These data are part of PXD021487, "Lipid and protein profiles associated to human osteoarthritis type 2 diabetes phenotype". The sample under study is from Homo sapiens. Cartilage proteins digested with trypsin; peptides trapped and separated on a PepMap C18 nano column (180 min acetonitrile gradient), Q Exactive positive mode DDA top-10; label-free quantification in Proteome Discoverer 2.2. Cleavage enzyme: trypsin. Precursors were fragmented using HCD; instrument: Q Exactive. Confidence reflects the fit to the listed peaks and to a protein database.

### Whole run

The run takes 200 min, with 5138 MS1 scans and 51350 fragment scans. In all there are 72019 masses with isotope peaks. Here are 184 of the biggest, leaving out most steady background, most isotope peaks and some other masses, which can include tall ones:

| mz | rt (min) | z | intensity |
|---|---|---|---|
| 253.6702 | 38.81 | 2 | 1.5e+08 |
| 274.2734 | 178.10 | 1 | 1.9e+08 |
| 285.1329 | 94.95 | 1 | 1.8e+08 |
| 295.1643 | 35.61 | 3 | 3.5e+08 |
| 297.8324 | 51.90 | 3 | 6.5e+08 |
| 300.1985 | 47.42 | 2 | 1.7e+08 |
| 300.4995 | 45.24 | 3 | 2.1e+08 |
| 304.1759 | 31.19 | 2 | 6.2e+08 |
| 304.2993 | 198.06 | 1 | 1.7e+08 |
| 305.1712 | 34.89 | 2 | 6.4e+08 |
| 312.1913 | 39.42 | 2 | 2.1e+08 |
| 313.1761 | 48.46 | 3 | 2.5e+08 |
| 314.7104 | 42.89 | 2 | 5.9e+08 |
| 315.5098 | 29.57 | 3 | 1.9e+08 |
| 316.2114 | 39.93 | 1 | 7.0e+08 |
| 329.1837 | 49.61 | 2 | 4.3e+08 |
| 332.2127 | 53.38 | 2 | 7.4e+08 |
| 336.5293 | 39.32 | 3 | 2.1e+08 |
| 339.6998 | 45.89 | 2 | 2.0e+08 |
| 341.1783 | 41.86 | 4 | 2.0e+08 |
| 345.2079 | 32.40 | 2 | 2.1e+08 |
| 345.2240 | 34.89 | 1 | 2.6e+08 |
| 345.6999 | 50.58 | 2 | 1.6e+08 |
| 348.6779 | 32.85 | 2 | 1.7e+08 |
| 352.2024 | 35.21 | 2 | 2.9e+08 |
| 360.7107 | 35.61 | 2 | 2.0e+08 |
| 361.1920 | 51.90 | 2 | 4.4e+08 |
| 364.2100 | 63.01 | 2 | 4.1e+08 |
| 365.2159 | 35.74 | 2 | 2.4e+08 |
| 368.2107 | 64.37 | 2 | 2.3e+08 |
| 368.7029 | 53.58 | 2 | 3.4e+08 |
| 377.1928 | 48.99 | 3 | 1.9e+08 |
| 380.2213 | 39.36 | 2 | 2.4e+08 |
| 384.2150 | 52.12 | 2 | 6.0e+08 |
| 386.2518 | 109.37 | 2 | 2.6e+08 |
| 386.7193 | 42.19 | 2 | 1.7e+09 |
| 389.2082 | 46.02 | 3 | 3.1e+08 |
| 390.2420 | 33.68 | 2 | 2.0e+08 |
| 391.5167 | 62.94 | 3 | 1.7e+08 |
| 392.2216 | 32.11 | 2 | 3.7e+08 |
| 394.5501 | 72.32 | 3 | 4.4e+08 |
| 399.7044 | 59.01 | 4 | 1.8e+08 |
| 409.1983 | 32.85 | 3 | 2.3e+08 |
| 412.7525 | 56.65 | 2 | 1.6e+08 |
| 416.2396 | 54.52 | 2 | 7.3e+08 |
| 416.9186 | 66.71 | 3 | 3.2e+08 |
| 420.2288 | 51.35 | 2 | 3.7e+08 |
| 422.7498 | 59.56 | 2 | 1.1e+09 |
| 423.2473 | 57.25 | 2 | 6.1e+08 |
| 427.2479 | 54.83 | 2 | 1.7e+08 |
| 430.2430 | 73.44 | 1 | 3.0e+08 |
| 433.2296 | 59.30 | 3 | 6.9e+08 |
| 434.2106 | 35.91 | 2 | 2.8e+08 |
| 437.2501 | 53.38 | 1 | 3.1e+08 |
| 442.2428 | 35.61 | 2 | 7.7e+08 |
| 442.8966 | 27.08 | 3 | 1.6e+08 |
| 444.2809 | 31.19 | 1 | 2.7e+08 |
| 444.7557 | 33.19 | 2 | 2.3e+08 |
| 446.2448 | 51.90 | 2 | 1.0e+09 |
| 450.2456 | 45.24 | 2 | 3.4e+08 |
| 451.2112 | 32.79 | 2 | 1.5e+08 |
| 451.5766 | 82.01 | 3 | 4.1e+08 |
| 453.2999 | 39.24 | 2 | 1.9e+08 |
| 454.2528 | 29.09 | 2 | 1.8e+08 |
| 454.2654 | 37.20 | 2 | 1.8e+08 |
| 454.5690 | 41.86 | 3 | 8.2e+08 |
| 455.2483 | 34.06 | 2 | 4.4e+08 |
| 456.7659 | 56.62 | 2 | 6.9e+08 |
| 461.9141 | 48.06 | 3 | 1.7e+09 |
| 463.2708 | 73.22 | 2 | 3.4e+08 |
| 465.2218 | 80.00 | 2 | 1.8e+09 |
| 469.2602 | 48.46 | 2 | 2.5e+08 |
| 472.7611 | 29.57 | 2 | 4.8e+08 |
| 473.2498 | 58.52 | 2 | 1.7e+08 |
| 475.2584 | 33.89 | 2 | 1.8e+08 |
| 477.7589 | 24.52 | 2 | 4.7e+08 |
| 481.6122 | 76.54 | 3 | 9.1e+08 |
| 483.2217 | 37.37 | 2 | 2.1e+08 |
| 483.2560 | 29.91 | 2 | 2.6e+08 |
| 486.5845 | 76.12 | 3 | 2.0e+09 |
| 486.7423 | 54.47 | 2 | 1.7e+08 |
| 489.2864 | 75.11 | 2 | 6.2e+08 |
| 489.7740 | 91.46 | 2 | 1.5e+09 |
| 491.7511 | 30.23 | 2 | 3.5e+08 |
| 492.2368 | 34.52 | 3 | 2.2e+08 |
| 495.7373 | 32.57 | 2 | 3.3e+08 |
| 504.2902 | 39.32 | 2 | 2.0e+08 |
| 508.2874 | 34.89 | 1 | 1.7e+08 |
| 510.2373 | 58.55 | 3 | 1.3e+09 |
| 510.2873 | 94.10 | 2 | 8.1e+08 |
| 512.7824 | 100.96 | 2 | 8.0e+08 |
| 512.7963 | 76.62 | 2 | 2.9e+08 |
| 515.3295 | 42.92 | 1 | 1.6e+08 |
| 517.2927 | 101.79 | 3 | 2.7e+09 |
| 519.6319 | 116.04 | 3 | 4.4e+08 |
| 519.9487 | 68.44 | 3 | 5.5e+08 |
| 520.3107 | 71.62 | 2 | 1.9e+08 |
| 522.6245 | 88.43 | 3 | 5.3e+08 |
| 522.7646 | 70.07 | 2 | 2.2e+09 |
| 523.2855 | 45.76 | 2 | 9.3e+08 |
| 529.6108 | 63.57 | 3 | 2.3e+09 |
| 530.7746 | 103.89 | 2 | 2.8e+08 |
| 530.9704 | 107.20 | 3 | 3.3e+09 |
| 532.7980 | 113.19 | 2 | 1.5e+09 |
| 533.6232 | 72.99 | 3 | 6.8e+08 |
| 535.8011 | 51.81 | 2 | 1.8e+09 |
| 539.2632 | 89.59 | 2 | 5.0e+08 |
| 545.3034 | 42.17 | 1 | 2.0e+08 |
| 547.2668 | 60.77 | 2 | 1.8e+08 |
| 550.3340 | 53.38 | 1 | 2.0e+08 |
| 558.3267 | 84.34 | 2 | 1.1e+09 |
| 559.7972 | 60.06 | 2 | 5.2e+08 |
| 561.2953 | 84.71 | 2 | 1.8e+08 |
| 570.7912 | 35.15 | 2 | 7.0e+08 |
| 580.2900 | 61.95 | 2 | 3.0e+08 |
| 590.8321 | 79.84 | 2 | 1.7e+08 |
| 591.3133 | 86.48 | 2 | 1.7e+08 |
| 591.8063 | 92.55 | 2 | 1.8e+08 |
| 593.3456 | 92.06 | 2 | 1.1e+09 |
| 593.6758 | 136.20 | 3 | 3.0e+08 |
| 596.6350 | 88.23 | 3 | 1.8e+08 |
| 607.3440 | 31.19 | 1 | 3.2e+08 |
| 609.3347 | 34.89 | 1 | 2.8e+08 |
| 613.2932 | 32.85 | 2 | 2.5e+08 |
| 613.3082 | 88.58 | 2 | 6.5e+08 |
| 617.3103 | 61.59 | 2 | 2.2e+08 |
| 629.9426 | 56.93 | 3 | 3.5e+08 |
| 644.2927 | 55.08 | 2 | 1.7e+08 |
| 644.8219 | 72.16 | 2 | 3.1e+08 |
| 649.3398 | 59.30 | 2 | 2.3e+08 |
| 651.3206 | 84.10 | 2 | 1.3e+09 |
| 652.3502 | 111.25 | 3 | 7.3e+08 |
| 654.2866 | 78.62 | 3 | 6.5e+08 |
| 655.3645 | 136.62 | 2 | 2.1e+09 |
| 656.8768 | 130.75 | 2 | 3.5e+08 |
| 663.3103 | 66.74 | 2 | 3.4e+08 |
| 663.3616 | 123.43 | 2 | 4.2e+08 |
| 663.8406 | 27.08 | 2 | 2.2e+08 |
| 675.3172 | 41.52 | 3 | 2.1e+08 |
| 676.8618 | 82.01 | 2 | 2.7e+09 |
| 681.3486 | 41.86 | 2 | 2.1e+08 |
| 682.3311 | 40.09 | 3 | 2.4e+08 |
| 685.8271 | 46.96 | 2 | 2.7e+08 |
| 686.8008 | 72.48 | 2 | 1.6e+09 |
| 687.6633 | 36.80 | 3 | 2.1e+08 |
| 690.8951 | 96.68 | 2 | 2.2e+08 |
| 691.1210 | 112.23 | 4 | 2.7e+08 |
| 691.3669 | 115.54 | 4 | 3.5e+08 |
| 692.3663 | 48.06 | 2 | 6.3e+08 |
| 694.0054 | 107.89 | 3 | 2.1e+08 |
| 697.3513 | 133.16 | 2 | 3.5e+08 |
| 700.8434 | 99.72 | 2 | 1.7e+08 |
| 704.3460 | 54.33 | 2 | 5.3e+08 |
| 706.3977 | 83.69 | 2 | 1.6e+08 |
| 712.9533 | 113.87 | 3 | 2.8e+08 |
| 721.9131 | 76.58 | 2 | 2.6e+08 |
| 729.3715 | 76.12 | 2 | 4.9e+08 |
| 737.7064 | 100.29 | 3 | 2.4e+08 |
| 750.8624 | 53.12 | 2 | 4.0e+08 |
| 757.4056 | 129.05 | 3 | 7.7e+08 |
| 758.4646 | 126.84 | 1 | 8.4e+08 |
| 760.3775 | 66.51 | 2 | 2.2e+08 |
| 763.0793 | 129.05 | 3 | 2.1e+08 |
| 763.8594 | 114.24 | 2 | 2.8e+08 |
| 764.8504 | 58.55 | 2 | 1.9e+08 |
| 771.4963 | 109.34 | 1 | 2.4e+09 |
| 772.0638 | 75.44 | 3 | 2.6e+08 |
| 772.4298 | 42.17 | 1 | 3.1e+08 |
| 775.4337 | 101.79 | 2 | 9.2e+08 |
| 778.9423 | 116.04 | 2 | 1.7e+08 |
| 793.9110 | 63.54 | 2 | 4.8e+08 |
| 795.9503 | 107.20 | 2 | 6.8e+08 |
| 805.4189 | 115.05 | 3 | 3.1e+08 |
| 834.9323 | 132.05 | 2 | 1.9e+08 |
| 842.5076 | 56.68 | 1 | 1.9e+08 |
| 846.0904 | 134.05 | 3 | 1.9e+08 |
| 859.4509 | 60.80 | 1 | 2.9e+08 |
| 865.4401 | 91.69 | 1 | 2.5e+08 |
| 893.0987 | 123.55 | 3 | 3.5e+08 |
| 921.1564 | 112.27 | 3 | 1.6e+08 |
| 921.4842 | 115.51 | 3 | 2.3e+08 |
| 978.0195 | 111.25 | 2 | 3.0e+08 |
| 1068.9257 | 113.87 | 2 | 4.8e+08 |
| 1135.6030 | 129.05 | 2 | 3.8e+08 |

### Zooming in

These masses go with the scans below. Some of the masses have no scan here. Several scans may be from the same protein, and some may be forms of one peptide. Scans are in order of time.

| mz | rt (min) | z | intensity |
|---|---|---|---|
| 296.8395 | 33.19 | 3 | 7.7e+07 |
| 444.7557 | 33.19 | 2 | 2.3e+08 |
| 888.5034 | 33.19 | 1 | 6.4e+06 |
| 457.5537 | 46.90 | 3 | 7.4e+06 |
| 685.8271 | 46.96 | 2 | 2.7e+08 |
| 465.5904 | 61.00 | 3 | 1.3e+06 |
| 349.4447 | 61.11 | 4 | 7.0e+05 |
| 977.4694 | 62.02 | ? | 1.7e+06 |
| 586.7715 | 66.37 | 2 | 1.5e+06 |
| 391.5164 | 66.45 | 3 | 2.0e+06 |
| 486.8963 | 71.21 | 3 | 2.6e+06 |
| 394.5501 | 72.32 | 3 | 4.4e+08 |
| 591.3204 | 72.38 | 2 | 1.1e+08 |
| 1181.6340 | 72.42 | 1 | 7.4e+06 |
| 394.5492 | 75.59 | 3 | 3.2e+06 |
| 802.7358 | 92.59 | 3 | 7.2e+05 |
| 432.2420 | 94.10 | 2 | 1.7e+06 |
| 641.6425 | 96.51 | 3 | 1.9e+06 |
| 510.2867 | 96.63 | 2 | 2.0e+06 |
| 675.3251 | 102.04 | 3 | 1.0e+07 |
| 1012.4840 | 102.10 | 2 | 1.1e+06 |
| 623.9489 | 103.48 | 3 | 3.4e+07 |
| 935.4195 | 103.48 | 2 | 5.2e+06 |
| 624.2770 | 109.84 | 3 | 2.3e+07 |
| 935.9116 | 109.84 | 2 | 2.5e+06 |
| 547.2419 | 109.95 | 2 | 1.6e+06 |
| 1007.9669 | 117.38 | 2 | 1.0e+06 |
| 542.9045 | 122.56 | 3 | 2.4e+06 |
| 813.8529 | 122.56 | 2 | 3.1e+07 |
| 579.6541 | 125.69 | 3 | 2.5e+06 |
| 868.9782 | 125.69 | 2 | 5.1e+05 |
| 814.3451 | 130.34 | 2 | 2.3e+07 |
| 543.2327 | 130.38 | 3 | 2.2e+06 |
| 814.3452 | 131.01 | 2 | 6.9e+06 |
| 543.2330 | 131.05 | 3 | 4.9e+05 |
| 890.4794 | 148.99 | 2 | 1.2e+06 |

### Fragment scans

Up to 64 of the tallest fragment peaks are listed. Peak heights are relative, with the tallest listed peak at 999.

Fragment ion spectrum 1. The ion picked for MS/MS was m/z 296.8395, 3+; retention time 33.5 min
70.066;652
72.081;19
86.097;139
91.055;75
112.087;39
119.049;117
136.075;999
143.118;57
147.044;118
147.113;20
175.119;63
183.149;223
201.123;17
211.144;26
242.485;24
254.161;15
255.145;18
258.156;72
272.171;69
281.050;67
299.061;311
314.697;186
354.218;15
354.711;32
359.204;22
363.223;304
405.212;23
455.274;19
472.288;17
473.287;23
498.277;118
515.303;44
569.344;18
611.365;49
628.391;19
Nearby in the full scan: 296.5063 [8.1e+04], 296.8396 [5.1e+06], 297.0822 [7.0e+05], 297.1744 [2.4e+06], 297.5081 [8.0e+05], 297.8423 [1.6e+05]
Best hit: YPISRPR, confident
Assigned peaks:
70.066 → Imm-P
86.097 → Imm-L/I
112.087 → Imm-R-17
136.075 → Imm-Y
175.119 → y1
183.149 → int(PI-28)
201.123 → int(IS)
211.144 → int(PI)
242.485 → y6^3
254.161 → y2-18
255.145 → y2-17
258.156 → y4^2
272.171 → y2
314.697 → y5^2
354.218 → y6-18^2
354.711 → y6-17^2
363.223 → y6^2
498.277 → y4-17
515.303 → y4
611.365 → y5-17
628.391 → y5

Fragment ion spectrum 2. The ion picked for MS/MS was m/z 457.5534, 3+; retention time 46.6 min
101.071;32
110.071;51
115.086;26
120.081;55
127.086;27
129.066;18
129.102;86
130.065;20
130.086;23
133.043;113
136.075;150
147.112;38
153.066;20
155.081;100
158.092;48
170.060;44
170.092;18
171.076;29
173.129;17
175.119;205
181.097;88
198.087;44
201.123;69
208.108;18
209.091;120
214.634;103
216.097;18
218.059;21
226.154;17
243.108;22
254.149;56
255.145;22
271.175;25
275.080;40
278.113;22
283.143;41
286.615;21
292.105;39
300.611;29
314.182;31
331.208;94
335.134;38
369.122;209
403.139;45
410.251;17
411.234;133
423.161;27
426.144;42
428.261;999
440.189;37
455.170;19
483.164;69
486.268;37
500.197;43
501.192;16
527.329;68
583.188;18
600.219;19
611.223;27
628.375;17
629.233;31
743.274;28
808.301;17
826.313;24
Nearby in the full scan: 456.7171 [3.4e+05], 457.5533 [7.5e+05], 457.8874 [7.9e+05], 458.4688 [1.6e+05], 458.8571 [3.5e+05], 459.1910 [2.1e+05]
Best hit: EPC(cam)GGQNTVPGVR, confident
Assigned peaks:
101.071 → Imm-Q
127.086 → int(PG-28)
133.043 → Imm-C(cam)
155.081 → int(PG)
158.092 → y1-17
173.129 → int(TV-28)
175.119 → y1
198.087 → int(NT-18)
201.123 → int(TV)
209.091 → b2-18
214.634 → y4^2
216.097 → int(NT)
218.059 → int(C(cam)G)
243.108 → int(QN)
254.149 → int(VPG)
275.080 → int(C(cam)GG)
314.182 → y3-17
331.208 → y3
369.122 → b3-18
403.139 → int(C(cam)GGQ)
410.251 → y4-18
411.234 → y4-17
426.144 → b4-18
428.261 → y4
483.164 → b5-18
527.329 → y5
611.223 → b6-18
628.375 → y6
629.233 → b6
743.274 → b7
826.313 → b8-18

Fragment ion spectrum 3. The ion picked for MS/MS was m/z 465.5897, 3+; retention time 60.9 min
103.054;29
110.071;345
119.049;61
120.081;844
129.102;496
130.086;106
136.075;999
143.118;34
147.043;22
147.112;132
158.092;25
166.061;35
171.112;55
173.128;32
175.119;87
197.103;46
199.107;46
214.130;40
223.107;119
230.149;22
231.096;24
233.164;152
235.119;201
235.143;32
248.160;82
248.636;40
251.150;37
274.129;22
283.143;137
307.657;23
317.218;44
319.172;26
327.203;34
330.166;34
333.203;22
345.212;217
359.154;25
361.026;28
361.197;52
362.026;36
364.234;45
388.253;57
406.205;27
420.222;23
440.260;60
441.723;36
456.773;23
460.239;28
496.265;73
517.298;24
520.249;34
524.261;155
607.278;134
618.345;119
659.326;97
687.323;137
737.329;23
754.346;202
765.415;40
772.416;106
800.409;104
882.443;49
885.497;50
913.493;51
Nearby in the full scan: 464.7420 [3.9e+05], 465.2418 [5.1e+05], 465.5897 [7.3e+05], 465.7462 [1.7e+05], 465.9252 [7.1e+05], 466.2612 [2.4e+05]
Best hit: GRFYYLIHPTK, confident
Assigned peaks:
110.071 → Imm-H
120.081 → Imm-F
129.102 → y1-18
130.086 → y1-17
136.075 → Imm-Y
147.112 → y1
171.112 → int(PT-28)
197.103 → b2-17
199.107 → int(PT)
214.130 → b2
230.149 → y2-18
235.119 → int(HP)
248.160 → y2
251.150 → int(IH)
327.203 → y3-18
333.203 → a3
345.212 → y3
361.197 → b3
364.234 → int(LIH)
496.265 → a4
524.261 → b4
659.326 → a5
687.323 → b5
772.416 → a6
800.409 → b6
885.497 → a7
913.493 → b7

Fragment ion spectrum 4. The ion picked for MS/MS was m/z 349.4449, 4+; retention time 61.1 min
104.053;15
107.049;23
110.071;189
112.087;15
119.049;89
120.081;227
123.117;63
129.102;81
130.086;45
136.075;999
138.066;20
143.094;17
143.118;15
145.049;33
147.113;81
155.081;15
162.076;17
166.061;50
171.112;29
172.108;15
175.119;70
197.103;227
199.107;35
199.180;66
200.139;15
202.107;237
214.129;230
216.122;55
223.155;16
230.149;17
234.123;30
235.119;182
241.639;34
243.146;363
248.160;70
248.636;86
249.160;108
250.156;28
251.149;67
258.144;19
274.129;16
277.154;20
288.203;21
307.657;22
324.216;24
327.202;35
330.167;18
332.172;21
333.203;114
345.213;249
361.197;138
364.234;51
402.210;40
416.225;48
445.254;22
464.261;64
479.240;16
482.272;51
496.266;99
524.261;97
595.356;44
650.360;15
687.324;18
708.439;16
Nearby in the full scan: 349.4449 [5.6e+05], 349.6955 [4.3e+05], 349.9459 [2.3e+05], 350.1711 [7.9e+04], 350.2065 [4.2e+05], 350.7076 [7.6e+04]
The same neutral mass as scan 3, at another charge and at about the same time. Shared peaks include scan 3's b2, b3, b4, b5, y1, y2 and y3.
Best hit: GRFYYLIHPTK, confident
Assigned peaks:
110.071 → Imm-H
112.087 → Imm-R-17
120.081 → Imm-F
129.102 → y1-18
130.086 → y1-17
136.075 → Imm-Y
147.113 → y1
171.112 → int(PT-28)
197.103 → b2-17
199.107 → int(PT)
214.129 → b2
223.155 → int(IH-28)
230.149 → y2-18
235.119 → int(HP)
241.639 → y4^2
248.160 → y2
249.160 → int(YL-28)
251.149 → int(IH)
277.154 → int(YL)
327.202 → y3-18
333.203 → a3
345.213 → y3
361.197 → b3
364.234 → int(LIH)
464.261 → y4-18
482.272 → y4
496.266 → a4
524.261 → b4
595.356 → y5
687.324 → b5
708.439 → y6

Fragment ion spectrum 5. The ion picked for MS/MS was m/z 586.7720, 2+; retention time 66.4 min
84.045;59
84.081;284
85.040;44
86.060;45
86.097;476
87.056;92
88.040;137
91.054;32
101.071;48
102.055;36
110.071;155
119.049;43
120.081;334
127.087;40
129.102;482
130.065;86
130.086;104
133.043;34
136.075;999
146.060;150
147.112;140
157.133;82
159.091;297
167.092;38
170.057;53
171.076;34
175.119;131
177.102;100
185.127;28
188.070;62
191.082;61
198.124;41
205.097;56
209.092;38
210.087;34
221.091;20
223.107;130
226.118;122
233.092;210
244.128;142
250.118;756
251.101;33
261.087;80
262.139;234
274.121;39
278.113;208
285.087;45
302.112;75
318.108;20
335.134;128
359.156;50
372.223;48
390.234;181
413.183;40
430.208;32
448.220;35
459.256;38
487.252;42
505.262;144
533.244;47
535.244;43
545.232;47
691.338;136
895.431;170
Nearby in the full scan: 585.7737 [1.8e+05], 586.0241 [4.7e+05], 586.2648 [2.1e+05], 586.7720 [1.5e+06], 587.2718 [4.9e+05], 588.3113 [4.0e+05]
Best hit: NYGFWDKDK, confident
Assigned peaks:
84.081 → Imm-K-17
87.056 → a1
88.040 → Imm-D
120.081 → Imm-F
129.102 → y1-18
130.086 → y1-17
136.075 → Imm-Y
147.112 → y1
159.091 → Imm-W
177.102 → int(GF-28)
205.097 → int(GF)
221.091 → int(YG)
244.128 → y2-18
250.118 → a2
261.087 → b2-17
262.139 → y2
274.121 → int(WD-28)
278.113 → b2
302.112 → int(WD)
318.108 → b3-17
335.134 → b3
359.156 → int(DKD)
372.223 → y3-18
390.234 → y3
430.208 → int(WDK)
448.220 → y7^2
487.252 → y4-18
505.262 → y4
545.232 → int(WDKD)
691.338 → y5
895.431 → y7

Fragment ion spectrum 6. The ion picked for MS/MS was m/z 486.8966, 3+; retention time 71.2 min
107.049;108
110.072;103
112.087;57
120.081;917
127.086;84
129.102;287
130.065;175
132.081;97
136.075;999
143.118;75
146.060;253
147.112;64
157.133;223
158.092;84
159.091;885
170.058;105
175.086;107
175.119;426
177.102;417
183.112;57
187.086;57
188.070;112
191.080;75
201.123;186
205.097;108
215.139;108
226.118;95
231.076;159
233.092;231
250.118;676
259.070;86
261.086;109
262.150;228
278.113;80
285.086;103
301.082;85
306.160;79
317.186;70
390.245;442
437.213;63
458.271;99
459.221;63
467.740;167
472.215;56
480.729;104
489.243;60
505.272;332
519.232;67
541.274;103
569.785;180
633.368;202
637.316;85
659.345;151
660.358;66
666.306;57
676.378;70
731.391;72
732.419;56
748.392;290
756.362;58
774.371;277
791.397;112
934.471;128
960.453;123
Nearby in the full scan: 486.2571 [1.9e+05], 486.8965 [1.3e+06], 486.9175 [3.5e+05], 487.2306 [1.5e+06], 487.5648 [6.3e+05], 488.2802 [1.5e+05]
Best hit: no confident match

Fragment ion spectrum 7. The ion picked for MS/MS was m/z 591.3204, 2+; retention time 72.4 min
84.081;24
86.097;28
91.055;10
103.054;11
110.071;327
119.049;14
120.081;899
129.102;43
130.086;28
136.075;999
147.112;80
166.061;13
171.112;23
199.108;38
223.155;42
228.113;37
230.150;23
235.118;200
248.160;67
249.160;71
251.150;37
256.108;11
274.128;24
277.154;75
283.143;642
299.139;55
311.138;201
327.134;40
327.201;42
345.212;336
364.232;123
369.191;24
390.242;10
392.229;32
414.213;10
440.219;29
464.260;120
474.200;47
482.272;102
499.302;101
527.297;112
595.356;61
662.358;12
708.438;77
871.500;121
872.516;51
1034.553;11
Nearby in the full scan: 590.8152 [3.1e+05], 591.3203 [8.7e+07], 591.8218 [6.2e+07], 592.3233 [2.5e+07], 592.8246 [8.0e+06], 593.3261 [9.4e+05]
Compared with scan 3, this peptide measures about 213.12 Da lighter. Shared peaks include that scan's y1, y2 and y3. Shifted by that mass: that scan's b4 to 311.138 (b2 here), b5 to 474.200 (b3 here).
Best hit: FYYLIHPTK, confident
Assigned peaks:
84.081 → Imm-K-17
86.097 → Imm-L/I
110.071 → Imm-H
120.081 → Imm-F
129.102 → y1-18
130.086 → y1-17
136.075 → Imm-Y
147.112 → y1
171.112 → int(PT-28)
199.108 → int(PT)
223.155 → int(IH-28)
230.150 → y2-18
235.118 → int(HP)
248.160 → y2
249.160 → int(YL-28)
251.150 → int(IH)
277.154 → int(YL)
283.143 → a2
299.139 → int(YY-28)
311.138 → b2
327.134 → int(YY)
327.201 → y3-18
345.212 → y3
364.232 → int(LIH)
440.219 → int(YYL)
464.260 → y4-18
474.200 → b3
482.272 → y4
527.297 → int(YLIH)
595.356 → y5
708.438 → y6
871.500 → y7

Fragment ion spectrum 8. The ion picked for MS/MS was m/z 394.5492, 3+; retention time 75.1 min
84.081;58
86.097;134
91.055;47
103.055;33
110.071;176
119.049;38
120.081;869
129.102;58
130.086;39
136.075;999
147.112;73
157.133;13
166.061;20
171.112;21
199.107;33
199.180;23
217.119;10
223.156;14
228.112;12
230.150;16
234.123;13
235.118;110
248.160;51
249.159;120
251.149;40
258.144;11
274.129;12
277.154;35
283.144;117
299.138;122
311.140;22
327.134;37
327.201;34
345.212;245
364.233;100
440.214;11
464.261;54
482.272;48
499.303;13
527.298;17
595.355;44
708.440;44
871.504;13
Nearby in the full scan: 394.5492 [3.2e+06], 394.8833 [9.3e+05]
The same neutral mass as scan 7, in a different charge state, but 3 min later. The peaks in common include that scan's b2, y1, y2, y3, y4, y5, y6 and y7.
Best hit: FYYLIHPTK, confident
Assigned peaks:
84.081 → Imm-K-17
86.097 → Imm-L/I
110.071 → Imm-H
120.081 → Imm-F
129.102 → y1-18
130.086 → y1-17
136.075 → Imm-Y
147.112 → y1
171.112 → int(PT-28)
199.107 → int(PT)
223.156 → int(IH-28)
230.150 → y2-18
235.118 → int(HP)
248.160 → y2
249.159 → int(YL-28)
251.149 → int(IH)
277.154 → int(YL)
283.144 → a2
299.138 → int(YY-28)
311.140 → b2
327.134 → int(YY)
327.201 → y3-18
345.212 → y3
364.233 → int(LIH)
440.214 → int(YYL)
464.261 → y4-18
482.272 → y4
527.298 → int(YLIH)
595.355 → y5
708.440 → y6
871.504 → y7

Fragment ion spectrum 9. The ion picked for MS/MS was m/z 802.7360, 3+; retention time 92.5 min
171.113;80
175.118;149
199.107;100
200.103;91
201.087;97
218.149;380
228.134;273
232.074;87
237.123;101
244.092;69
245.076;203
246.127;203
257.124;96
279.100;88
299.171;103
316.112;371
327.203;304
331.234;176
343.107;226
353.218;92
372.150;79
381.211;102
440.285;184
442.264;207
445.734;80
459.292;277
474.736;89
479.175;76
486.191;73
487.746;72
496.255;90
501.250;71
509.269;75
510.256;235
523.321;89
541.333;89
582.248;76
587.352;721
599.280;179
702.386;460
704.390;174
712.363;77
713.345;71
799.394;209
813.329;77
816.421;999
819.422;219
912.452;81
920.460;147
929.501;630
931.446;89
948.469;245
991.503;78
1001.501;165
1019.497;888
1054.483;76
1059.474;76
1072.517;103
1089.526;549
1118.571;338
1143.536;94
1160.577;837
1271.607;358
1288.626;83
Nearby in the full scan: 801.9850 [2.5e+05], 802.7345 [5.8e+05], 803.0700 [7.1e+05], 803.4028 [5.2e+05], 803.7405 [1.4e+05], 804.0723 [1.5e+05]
Best hit: PTKLTYDEAVQAC(cam)LNDGAQIAK, confident
Assigned peaks:
171.113 → a2
199.107 → b2
200.103 → int(QA)
201.087 → int(EA)
218.149 → y2
228.134 → int(VQ)
232.074 → int(AC(cam))
244.092 → int(DGA)
245.076 → int(DE)
257.124 → int(GAQ)
299.171 → int(AVQ)
316.112 → int(DEA)
327.203 → b3
331.234 → y3
372.150 → int(DGAQ)
440.285 → b4
442.264 → y4-17
459.292 → y4
474.736 → b8^2
479.175 → int(YDEA)
501.250 → b9-18^2
510.256 → b9^2
523.321 → b5-18
541.333 → b5
587.352 → y6
702.386 → y7
704.390 → b6
799.394 → y8-17
816.421 → y8
819.422 → b7
929.501 → y9
931.446 → b8-17
948.469 → b8
991.503 → a9
1001.501 → b9-18
1019.497 → b9
1072.517 → y10-17
1089.526 → y10
1118.571 → b10
1143.536 → y11-17
1160.577 → y11
1271.607 → y12-17
1288.626 → y12

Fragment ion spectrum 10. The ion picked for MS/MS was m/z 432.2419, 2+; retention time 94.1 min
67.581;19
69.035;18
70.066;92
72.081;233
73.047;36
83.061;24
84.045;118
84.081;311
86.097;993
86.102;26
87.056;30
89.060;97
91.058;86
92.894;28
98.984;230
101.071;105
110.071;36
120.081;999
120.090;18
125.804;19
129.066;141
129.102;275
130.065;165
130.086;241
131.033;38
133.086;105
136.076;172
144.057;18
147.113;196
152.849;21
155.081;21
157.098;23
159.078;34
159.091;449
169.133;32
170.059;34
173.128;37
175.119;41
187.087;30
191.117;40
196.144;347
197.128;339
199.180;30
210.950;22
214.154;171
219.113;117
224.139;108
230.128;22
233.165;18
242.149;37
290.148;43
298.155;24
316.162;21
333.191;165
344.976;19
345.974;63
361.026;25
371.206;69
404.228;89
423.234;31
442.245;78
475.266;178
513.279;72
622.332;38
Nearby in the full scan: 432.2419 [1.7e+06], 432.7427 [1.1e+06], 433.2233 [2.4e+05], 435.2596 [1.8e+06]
Best hit: QIFAAWK, fairly confident
Assigned peaks:
84.045 → Imm-Q-17
84.081 → Imm-K-17
86.097 → Imm-L/I
101.071 → a1
120.081 → Imm-F
129.102 → y1-18
130.086 → y1-17
147.113 → y1
159.091 → Imm-W
191.117 → int(FA-28)
214.154 → a2
219.113 → int(FA)
224.139 → b2-18
242.149 → b2
290.148 → int(FAA)
316.162 → y2-17
333.191 → y2
371.206 → b3-18
404.228 → y3
423.234 → prec-18^2
442.245 → b4-18
475.266 → y4
513.279 → b5-18
622.332 → y5

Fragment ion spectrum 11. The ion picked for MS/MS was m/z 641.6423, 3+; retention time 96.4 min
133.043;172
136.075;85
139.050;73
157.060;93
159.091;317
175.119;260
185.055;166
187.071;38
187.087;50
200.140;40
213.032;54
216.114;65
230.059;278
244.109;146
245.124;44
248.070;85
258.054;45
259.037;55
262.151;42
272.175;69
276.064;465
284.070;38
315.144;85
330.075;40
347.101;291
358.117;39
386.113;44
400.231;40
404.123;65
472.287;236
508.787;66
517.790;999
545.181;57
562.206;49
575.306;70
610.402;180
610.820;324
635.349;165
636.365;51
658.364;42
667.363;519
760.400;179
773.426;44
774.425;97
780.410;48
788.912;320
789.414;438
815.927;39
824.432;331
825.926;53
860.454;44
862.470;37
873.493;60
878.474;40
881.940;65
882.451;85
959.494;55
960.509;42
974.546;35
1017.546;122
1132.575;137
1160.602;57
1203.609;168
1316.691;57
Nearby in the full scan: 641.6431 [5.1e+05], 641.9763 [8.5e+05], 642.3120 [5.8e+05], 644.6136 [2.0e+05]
Best hit: C(cam)DAGWLADGSVRYPISR, confident
Assigned peaks:
133.043 → a1
136.075 → Imm-Y
159.091 → Imm-W
175.119 → y1
187.071 → int(DA)
216.114 → int(GW-28)
244.109 → int(GW)
245.124 → y2-17
248.070 → a2
258.054 → b2-18
262.151 → y2
276.064 → b2
315.144 → int(AGW)
347.101 → b3
386.113 → b4-18
400.231 → int(GSVR)
404.123 → b4
472.287 → y4
508.787 → y9-18^2
517.790 → y9^2
575.306 → y10^2
610.820 → y11^2
635.349 → y5
658.364 → y12-18^2
667.363 → y12^2
760.400 → y13^2
774.425 → y6-17
788.912 → y14^2
789.414 → y14^2+i
824.432 → y15^2
873.493 → y7-17
881.940 → y16^2
1017.546 → y9-17
1132.575 → y10-17
1203.609 → y11-17
1316.691 → y12-17

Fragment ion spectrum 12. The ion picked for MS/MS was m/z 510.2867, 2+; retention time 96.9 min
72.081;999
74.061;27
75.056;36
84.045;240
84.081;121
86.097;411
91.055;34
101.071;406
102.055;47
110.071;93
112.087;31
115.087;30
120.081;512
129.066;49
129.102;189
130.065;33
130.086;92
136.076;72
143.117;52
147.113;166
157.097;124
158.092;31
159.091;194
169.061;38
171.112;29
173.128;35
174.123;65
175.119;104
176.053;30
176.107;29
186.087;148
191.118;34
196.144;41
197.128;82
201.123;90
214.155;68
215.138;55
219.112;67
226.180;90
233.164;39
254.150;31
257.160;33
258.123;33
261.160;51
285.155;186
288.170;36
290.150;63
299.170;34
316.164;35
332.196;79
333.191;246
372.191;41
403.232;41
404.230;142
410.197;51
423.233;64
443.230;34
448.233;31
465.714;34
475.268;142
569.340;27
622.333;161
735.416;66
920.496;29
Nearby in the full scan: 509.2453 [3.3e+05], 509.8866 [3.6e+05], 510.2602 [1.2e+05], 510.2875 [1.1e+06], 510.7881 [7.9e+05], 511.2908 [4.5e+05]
Compared with scan 10, the neutral mass is about 156.09 Da heavier. Recurring here: scan 10's y1, y2, y3, y4 and y5.
Best hit: VGQIFAAWK, confident
Assigned peaks:
72.081 → Imm-V
84.045 → Imm-Q-17
84.081 → Imm-K-17
86.097 → Imm-L/I
101.071 → Imm-Q
120.081 → Imm-F
129.102 → a2
130.086 → y1-17
147.113 → y1
157.097 → b2
158.092 → int(GQ-28)
159.091 → Imm-W
186.087 → int(GQ)
191.118 → int(FA-28)
219.112 → int(FA)
233.164 → int(IF-28)
257.160 → a3
258.123 → int(AW)
261.160 → int(IF)
285.155 → b3
290.150 → int(FAA)
299.170 → int(GQI)
316.164 → y2-17
332.196 → int(IFA)
333.191 → y2
403.232 → int(IFAA)
404.230 → y3
475.268 → y4
622.333 → y5
735.416 → y6
920.496 → y8

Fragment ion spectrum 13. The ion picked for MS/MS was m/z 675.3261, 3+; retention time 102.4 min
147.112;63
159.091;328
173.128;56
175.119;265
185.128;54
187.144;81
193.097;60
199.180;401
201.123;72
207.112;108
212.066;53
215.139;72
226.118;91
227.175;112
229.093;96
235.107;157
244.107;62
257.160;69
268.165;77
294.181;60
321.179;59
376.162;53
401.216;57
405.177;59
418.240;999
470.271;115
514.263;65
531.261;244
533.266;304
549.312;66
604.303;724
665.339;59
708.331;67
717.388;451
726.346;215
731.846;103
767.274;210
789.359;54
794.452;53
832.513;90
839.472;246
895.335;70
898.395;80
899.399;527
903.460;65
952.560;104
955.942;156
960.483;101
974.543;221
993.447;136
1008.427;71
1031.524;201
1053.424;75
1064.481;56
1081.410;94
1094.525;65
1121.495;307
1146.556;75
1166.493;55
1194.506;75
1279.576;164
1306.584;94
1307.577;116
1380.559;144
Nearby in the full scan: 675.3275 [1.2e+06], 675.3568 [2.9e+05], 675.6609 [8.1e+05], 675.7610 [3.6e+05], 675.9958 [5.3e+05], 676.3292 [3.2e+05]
Best hit: ILGYDRC(cam)DAGWLADGSVR, confident
Assigned peaks:
159.091 → Imm-W
175.119 → y1
185.128 → int(LA)
199.180 → a2
227.175 → b2
244.107 → int(GW)
257.160 → y2-17
401.216 → y4-17
418.240 → y4
533.266 → y5
604.303 → y6
717.388 → y7
731.846 → y13^2
789.359 → y14^2
899.399 → y16^2
903.460 → y8
955.942 → y17^2
960.483 → y9
993.447 → b8
1031.524 → y10
1064.481 → b9
1121.495 → b10
1146.556 → y11
1306.584 → y12
1307.577 → b11

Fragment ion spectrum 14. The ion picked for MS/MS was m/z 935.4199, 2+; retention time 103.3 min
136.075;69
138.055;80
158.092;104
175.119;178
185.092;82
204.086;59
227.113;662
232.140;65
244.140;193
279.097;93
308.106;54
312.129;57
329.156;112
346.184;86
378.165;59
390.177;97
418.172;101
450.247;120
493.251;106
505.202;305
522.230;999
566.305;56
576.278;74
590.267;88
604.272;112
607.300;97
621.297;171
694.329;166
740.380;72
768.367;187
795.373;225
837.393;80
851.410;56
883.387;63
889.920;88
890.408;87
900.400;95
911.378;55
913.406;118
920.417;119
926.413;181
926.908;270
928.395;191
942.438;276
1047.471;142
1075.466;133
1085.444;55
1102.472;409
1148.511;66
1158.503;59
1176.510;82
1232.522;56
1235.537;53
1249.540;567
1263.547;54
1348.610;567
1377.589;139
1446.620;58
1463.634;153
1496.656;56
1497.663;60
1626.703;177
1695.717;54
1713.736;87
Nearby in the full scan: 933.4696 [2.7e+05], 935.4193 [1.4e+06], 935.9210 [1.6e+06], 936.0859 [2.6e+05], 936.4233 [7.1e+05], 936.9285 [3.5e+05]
Best hit: SRYDVFC(cam)FTSNFNGR, confident
Assigned peaks:
136.075 → Imm-Y
158.092 → y1-17
175.119 → y1
227.113 → b2-17
232.140 → y2
244.140 → b2
279.097 → int(YD)
308.106 → int(FC(cam))
329.156 → y3-17
346.184 → y3
378.165 → int(YDV)
390.177 → b3-17
493.251 → y4
505.202 → b4-17
522.230 → b4
590.267 → y5-17
604.272 → b5-17
607.300 → y5
621.297 → b5
694.329 → y6
768.367 → b6
795.373 → y7
883.387 → y14-17^2
900.400 → a7
911.378 → b7-17
926.413 → prec-18^2
926.908 → prec-17^2
928.395 → b7
942.438 → y8
1047.471 → a8
1075.466 → b8
1085.444 → y9-17
1102.472 → y9
1148.511 → a9
1158.503 → b9-18
1176.510 → b9
1232.522 → y10-17
1249.540 → y10
1263.547 → b10
1348.610 → y11
1377.589 → b11
1446.620 → y12-17
1463.634 → y12
1626.703 → y13
1695.717 → b14

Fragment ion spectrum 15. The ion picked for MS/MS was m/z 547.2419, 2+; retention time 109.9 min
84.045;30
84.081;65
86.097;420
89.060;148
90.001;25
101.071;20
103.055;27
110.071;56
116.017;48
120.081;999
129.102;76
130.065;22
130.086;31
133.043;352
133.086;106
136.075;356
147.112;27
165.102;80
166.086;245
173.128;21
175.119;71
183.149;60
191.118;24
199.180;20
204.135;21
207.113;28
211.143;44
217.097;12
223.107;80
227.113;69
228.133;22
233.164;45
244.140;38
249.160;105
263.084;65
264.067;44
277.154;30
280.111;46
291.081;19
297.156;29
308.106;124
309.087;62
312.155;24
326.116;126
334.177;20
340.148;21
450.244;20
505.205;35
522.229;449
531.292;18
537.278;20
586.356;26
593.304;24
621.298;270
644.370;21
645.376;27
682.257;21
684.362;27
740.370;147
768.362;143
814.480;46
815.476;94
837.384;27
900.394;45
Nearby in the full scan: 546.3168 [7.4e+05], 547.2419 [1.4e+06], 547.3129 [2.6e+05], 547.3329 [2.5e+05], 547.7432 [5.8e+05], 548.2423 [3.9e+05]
Against scan 14, this peptide measures about 776.36 Da lighter. Shared peaks include that scan's b2, b4, b5 and b6. Shifted by that mass: scan 14's y8 to 166.086 (y1 here), y9 to 326.116 (y2 here).
Best hit: SRYDVFC(cam)F, confident
Assigned peaks:
120.081 → Imm-F
133.043 → Imm-C(cam)
136.075 → Imm-Y
166.086 → y1
227.113 → b2-17
244.140 → b2
308.106 → y2-18
326.116 → y2
505.205 → b4-17
522.229 → b4
593.304 → a5
621.298 → b5
740.370 → a6
768.362 → b6

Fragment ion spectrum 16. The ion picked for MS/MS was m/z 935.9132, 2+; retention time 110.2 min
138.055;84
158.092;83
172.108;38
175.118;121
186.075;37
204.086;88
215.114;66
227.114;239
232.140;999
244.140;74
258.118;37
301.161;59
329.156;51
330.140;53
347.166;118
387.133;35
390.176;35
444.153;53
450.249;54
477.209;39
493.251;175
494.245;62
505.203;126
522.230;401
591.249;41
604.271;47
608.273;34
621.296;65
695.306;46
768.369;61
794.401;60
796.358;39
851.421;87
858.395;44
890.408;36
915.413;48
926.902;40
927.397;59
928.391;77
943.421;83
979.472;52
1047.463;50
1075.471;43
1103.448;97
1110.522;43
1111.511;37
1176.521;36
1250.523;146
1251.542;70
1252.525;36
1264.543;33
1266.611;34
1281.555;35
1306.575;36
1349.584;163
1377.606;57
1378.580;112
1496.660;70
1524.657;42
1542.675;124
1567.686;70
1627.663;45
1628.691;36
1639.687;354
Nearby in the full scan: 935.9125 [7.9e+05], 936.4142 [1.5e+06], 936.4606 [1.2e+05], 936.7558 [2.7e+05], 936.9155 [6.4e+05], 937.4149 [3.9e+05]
Against scan 14, this peptide measures about 0.99 Da heavier. Recurring here: scan 14's b5, b6, b7, b8, b9, b11, y1 and y2. Moved by the same mass: that scan's y3 to 347.166, y4 to 494.245, y5 to 608.273, y6 to 695.306, y7 to 796.358.
Best hit: SRYDVFC(cam)FTSNFN(deam)GR, confident
Assigned peaks:
158.092 → y1-17
175.118 → y1
215.114 → y2-17
227.114 → b2-17
232.140 → y2
244.140 → b2
329.156 → y3-18
330.140 → y3-17
347.166 → y3
390.176 → b3-17
477.209 → y4-17
494.245 → y4
505.203 → b4-17
522.230 → b4
591.249 → y5-17
604.271 → b5-17
608.273 → y5
621.296 → b5
695.306 → y6
768.369 → b6
796.358 → y7
926.902 → prec-18^2
927.397 → prec-17^2
928.391 → b7
943.421 → y8
1047.463 → a8
1075.471 → b8
1103.448 → y9
1176.521 → b9
1250.523 → y10
1349.584 → y11
1377.606 → b11
1496.660 → a12
1524.657 → b12
1627.663 → y13
1639.687 → b13

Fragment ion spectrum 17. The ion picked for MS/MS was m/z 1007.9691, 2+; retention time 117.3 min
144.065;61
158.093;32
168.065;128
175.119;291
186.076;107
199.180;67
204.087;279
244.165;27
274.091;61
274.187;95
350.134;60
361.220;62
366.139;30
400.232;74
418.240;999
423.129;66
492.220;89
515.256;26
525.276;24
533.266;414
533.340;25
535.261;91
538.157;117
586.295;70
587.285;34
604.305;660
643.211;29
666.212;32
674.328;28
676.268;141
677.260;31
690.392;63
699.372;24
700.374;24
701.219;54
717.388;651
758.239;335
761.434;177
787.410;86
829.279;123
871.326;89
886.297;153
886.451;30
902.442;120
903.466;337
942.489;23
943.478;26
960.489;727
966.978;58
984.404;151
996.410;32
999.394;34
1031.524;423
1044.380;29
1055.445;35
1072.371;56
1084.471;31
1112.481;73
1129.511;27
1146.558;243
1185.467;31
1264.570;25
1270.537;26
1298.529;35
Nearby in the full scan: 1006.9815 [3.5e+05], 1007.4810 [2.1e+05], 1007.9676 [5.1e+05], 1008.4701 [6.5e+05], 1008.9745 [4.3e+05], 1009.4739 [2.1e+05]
Compared with scan 13, the neutral mass is about 9.03 Da lighter. Shared peaks include scan 13's y4, y5, y6, y7, y8, y9, y10 and y11. Shifted by that mass: that scan's b8 to 984.404, b9 to 1055.445.
Best hit: ILGYDRC(triox)DAGWLADGSVR, leaning
Assigned peaks:
158.093 → y1-17
175.119 → y1
199.180 → a2
274.187 → y2
361.220 → y3
400.232 → y4-18
418.240 → y4
423.129 → int(DRC(triox))
492.220 → int(GYDR)
515.256 → y5-18
533.266 → y5
538.157 → int(DRC(triox)D)
586.295 → y6-18
604.305 → y6
699.372 → y7-18
700.374 → b6-18
717.388 → y7
903.466 → y8
960.489 → y9
984.404 → b8
1031.524 → y10
1055.445 → b9
1146.558 → y11

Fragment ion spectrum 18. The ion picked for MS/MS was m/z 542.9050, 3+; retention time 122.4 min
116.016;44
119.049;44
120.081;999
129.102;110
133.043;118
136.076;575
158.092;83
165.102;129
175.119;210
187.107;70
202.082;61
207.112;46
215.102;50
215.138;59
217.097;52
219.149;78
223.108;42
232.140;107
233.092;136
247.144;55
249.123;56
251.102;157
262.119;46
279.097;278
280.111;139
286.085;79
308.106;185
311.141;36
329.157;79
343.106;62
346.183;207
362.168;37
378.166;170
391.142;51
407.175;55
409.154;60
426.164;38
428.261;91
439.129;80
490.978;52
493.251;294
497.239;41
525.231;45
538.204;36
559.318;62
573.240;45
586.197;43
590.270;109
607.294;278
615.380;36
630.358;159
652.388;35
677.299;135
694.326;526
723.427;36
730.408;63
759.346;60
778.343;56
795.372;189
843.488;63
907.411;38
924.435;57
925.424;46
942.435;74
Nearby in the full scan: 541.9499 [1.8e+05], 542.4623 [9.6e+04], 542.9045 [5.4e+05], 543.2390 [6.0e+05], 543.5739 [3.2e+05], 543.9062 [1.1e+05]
Compared with scan 14, this peptide measures about 243.13 Da lighter. Shared peaks include that scan's y1, y2, y3, y4, y5, y6, y7 and y8. Moved by the same mass: scan 14's b4 to 279.097 (b2 here), b5 to 378.166 (b3 here), b6 to 525.231 (b4 here).
Best hit: YDVFC(cam)FTSNFNGR, confident
Assigned peaks:
120.081 → Imm-F
133.043 → Imm-C(cam)
136.076 → Imm-Y
158.092 → y1-17
175.119 → y1
187.107 → int(DV-28)
202.082 → int(SN)
215.102 → int(DV)
219.149 → int(VF-28)
232.140 → y2
247.144 → int(VF)
249.123 → int(FT)
251.102 → a2
262.119 → int(NF)
279.097 → b2
280.111 → int(FC(cam)-28)
308.106 → int(FC(cam))
329.157 → y3-17
346.183 → y3
362.168 → int(DVF)
378.166 → b3
391.142 → int(C(cam)FT-18)
407.175 → int(VFC(cam))
409.154 → int(C(cam)FT)
493.251 → y4
497.239 → a4
525.231 → b4
590.270 → y5-17
607.294 → y5
677.299 → y6-17
694.326 → y6
778.343 → y7-17
795.372 → y7
924.435 → y8-18
942.435 → y8

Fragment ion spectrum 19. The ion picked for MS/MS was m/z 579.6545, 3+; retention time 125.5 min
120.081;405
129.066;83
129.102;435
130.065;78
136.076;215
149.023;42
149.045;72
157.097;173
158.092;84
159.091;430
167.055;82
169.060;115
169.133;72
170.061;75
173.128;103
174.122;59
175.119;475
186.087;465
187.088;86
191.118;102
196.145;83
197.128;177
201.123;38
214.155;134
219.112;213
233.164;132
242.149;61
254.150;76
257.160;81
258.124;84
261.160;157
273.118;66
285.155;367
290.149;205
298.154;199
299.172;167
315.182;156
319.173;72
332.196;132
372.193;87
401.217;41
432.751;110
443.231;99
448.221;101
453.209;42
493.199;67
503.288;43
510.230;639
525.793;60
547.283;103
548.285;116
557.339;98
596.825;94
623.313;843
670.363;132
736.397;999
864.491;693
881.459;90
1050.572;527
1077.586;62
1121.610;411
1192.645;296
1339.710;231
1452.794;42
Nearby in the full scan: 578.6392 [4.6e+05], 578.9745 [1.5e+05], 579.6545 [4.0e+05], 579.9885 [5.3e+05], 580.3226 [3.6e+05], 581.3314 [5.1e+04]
Against scan 12, the neutral mass is about 717.38 Da heavier. Shared peaks include scan 12's b2 and b3. Moved by the same mass: that scan's y1 to 864.491 (y7 here), y2 to 1050.572 (y8 here), y3 to 1121.610 (y9 here), y4 to 1192.645 (y10 here), y5 to 1339.710 (y11 here).
Best hit: VGQIFAAWKILGYDR, confident
Assigned peaks:
120.081 → Imm-F
129.102 → a2
136.076 → Imm-Y
157.097 → b2
158.092 → y1-17
159.091 → Imm-W
175.119 → y1
186.087 → int(GQ)
187.088 → int(GQ)+i
191.118 → int(FA-28)
214.155 → int(QI-28)
219.112 → int(FA)
233.164 → int(IF-28)
242.149 → int(QI)
257.160 → a3
258.124 → int(AW)
261.160 → int(IF)
273.118 → y2-17
285.155 → b3
290.149 → y2
299.172 → int(GQI)
315.182 → int(WK)
332.196 → int(IFA)
432.751 → y7^2
453.209 → y3
493.199 → y4-17
510.230 → y4
525.793 → y8^2
596.825 → y10^2
623.313 → y5
670.363 → y11^2
736.397 → y6
864.491 → y7
1050.572 → y8
1121.610 → y9
1192.645 → y10
1339.710 → y11
1452.794 → y12

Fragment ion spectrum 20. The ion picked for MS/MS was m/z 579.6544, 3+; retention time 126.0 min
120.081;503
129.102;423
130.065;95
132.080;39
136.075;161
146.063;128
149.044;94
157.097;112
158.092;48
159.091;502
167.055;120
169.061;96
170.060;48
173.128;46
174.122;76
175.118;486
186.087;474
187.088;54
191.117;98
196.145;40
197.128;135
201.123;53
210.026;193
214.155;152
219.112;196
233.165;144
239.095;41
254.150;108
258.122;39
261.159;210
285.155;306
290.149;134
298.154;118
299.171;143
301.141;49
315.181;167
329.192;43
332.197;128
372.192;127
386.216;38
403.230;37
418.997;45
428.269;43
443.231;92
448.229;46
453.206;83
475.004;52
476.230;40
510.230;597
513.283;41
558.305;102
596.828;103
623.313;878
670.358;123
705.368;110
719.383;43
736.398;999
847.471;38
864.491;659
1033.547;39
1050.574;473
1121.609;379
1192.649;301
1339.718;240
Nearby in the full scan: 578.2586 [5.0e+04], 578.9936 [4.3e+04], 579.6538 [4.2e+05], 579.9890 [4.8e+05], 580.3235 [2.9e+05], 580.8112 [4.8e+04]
Same precursor as scan 19. The peaks in common include that scan's y6, y7, y8, y9, y10, y10^2, y11 and y11^2.
Best hit: VGQIFAAWKILGYDR, confident
Assigned peaks:
120.081 → Imm-F
129.102 → a2
136.075 → Imm-Y
157.097 → b2
158.092 → y1-17
159.091 → Imm-W
175.118 → y1
186.087 → int(GQ)
187.088 → int(GQ)+i
191.117 → int(FA-28)
219.112 → int(FA)
233.165 → int(IF-28)
258.122 → int(AW)
261.159 → int(IF)
285.155 → b3
290.149 → y2
299.171 → int(GQI)
315.181 → int(WK)
332.197 → int(IFA)
386.216 → int(AWK)
403.230 → int(IFAA)
453.206 → y3
476.230 → int(FAAW)
510.230 → y4
596.828 → y10^2
623.313 → y5
670.358 → y11^2
736.398 → y6
847.471 → y7-17
864.491 → y7
1033.547 → y8-17
1050.574 → y8
1121.609 → y9
1192.649 → y10
1339.718 → y11

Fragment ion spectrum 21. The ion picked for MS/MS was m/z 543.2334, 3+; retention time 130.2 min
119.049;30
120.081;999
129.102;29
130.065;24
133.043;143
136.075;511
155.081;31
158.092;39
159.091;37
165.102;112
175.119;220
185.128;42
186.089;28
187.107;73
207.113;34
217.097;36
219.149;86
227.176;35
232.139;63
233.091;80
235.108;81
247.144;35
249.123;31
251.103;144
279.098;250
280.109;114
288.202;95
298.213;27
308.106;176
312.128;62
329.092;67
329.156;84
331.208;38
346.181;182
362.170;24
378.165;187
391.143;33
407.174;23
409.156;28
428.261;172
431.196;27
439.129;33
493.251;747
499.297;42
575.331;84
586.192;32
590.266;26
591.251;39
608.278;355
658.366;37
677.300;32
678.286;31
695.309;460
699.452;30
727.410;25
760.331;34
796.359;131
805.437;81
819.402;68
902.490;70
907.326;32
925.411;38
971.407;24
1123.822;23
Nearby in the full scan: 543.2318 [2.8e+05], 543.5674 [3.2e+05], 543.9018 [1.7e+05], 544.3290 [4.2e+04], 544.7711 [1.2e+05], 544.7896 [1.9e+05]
Relative to scan 18, this peptide measures about 0.99 Da heavier. Shared peaks include scan 18's b2, b3, y1, y2, y3 and y4. Shifted by that mass: scan 18's y5 to 608.278, y6 to 695.309, y7 to 796.359.
Best hit: YDVFC(cam)FTSN(deam)FNGR, confident
Assigned peaks:
120.081 → Imm-F
133.043 → Imm-C(cam)
136.075 → Imm-Y
158.092 → y1-17
175.119 → y1
219.149 → int(VF-28)
232.139 → y2
247.144 → int(VF)
249.123 → int(FT)
251.103 → a2
279.098 → b2
280.109 → int(FC(cam)-28)
308.106 → int(FC(cam))
329.156 → y3-17
346.181 → y3
362.170 → int(DVF)
378.165 → b3
391.143 → int(C(cam)FT-18)
407.174 → int(VFC(cam))
409.156 → int(C(cam)FT)
493.251 → y4
591.251 → y5-17
608.278 → y5
677.300 → y6-18
678.286 → y6-17
695.309 → y6
796.359 → y7
925.411 → y8-18

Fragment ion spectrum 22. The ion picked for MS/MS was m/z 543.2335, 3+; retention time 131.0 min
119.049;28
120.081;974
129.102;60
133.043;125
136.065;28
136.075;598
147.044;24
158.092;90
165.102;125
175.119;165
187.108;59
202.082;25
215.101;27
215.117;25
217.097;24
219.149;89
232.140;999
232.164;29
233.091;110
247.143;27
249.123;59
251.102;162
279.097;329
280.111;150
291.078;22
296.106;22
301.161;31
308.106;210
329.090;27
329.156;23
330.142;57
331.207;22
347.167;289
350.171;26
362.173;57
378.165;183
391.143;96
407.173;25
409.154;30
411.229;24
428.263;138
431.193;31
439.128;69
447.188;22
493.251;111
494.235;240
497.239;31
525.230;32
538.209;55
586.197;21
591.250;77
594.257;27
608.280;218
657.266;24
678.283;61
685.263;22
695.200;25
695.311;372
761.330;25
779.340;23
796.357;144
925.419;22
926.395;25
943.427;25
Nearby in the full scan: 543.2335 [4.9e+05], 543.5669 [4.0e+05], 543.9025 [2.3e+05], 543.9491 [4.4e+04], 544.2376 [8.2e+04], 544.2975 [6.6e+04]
Same precursor as scan 21. A modification may sit on another residue here, which would move the fragments between the two sites. The peaks in common include that scan's b2, b3, y1, y2, y5, y6 and y7.
Best hit: YDVFC(cam)FTSNFN(deam)GR, confident
Assigned peaks:
120.081 → Imm-F
133.043 → Imm-C(cam)
136.075 → Imm-Y
158.092 → y1-17
175.119 → y1
187.108 → int(DV-28)
202.082 → int(SN)
215.101 → int(DV)
219.149 → int(VF-28)
232.140 → y2
247.143 → int(VF)
249.123 → int(FT)
251.102 → a2
279.097 → b2
280.111 → int(FC(cam)-28)
308.106 → int(FC(cam))
329.156 → y3-18
330.142 → y3-17
347.167 → y3
350.171 → a3
362.173 → int(DVF)
378.165 → b3
391.143 → int(C(cam)FT-18)
407.173 → int(VFC(cam))
409.154 → int(C(cam)FT)
494.235 → y4
497.239 → a4
525.230 → b4
591.250 → y5-17
608.280 → y5
657.266 → a5
678.283 → y6-17
685.263 → b5
695.311 → y6
796.357 → y7
925.419 → y8-18
926.395 → y8-17
943.427 → y8

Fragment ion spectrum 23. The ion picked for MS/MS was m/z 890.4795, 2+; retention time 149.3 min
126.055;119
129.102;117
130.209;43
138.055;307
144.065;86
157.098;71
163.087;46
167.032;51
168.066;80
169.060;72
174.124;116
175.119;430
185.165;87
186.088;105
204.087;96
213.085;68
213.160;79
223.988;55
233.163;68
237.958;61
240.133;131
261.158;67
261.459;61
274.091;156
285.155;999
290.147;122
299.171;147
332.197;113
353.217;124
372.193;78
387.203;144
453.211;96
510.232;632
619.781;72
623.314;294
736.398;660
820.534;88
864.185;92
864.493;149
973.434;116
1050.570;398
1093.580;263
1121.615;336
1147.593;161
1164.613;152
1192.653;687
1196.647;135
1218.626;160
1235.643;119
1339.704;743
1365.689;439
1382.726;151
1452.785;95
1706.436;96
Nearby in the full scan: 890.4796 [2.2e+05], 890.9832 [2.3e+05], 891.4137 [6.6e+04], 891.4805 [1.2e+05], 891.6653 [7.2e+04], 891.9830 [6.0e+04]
Best hit: none found

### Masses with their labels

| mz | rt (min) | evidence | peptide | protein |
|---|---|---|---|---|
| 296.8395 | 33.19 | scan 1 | YPISRPR | HAPLN1 |
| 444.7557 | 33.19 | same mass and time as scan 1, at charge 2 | YPISRPR | HAPLN1 |
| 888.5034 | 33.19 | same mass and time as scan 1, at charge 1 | YPISRPR | HAPLN1 |
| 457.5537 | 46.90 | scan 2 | EPC(cam)GGQNTVPGVR | HAPLN1 |
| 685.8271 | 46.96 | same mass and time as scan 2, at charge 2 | EPC(cam)GGQNTVPGVR | HAPLN1 |
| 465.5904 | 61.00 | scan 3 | GRFYYLIHPTK | HAPLN1 |
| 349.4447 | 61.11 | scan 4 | GRFYYLIHPTK | HAPLN1 |
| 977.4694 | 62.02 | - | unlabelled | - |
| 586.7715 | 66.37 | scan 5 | NYGFWDKDK | HAPLN1 |
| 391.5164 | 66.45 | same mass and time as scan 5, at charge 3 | NYGFWDKDK | HAPLN1 |
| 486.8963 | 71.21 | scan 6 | unlabelled | - |
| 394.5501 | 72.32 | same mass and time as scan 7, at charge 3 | FYYLIHPTK | HAPLN1 |
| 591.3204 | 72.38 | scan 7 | FYYLIHPTK | HAPLN1 |
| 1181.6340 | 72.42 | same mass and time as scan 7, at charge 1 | FYYLIHPTK | HAPLN1 |
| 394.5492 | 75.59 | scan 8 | FYYLIHPTK | HAPLN1 |
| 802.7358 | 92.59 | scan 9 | PTKLTYDEAVQAC(cam)LNDGAQIAK | HAPLN1 |
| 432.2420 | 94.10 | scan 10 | QIFAAWK | HAPLN1 (or a close relative) |
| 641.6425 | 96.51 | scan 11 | C(cam)DAGWLADGSVRYPISR | HAPLN1 |
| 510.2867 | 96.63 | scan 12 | VGQIFAAWK | HAPLN1 (or a close relative) |
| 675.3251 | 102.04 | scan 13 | ILGYDRC(cam)DAGWLADGSVR | HAPLN1 |
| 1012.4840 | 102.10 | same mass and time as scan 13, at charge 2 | ILGYDRC(cam)DAGWLADGSVR | HAPLN1 |
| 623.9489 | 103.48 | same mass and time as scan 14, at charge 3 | SRYDVFC(cam)FTSNFNGR | HAPLN1 |
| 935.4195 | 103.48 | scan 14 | SRYDVFC(cam)FTSNFNGR | HAPLN1 |
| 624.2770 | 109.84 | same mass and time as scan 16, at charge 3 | SRYDVFC(cam)FTSNFN(deam)GR | HAPLN1 |
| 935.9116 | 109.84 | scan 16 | SRYDVFC(cam)FTSNFN(deam)GR | HAPLN1 |
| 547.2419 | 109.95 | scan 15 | SRYDVFC(cam)F | HAPLN1 |
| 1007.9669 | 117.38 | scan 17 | ILGYDRC(triox)DAGWLADGSVR (uncertain) | HAPLN1, if the peptide is right |
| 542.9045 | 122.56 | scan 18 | YDVFC(cam)FTSNFNGR | HAPLN1 |
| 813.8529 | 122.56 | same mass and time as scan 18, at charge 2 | YDVFC(cam)FTSNFNGR | HAPLN1 |
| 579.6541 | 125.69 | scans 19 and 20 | VGQIFAAWKILGYDR | HAPLN1 |
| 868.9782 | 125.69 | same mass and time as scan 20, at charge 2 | VGQIFAAWKILGYDR | HAPLN1 |
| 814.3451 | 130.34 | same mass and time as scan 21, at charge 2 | YDVFC(cam)FTSN(deam)FNGR | HAPLN1 |
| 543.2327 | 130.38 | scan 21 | YDVFC(cam)FTSN(deam)FNGR | HAPLN1 |
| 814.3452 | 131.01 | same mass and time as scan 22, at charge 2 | YDVFC(cam)FTSNFN(deam)GR | HAPLN1 |
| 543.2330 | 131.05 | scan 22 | YDVFC(cam)FTSNFN(deam)GR | HAPLN1 |
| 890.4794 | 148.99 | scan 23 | unlabelled | - |

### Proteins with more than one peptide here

- Scans 1, 2, 3, 4, 5, 7, 8, 9, 10, 11, 12, 13, 14, 15, 16, 18, 19, 20, 21 and 22: 14 peptides of Hyaluronan and proteoglycan link protein 1 (HAPLN1, P10915). These scans cover residues 224-322 of its 354 residues. 2 of the peptides could also come from a close relative. Scan 17 may belong here too.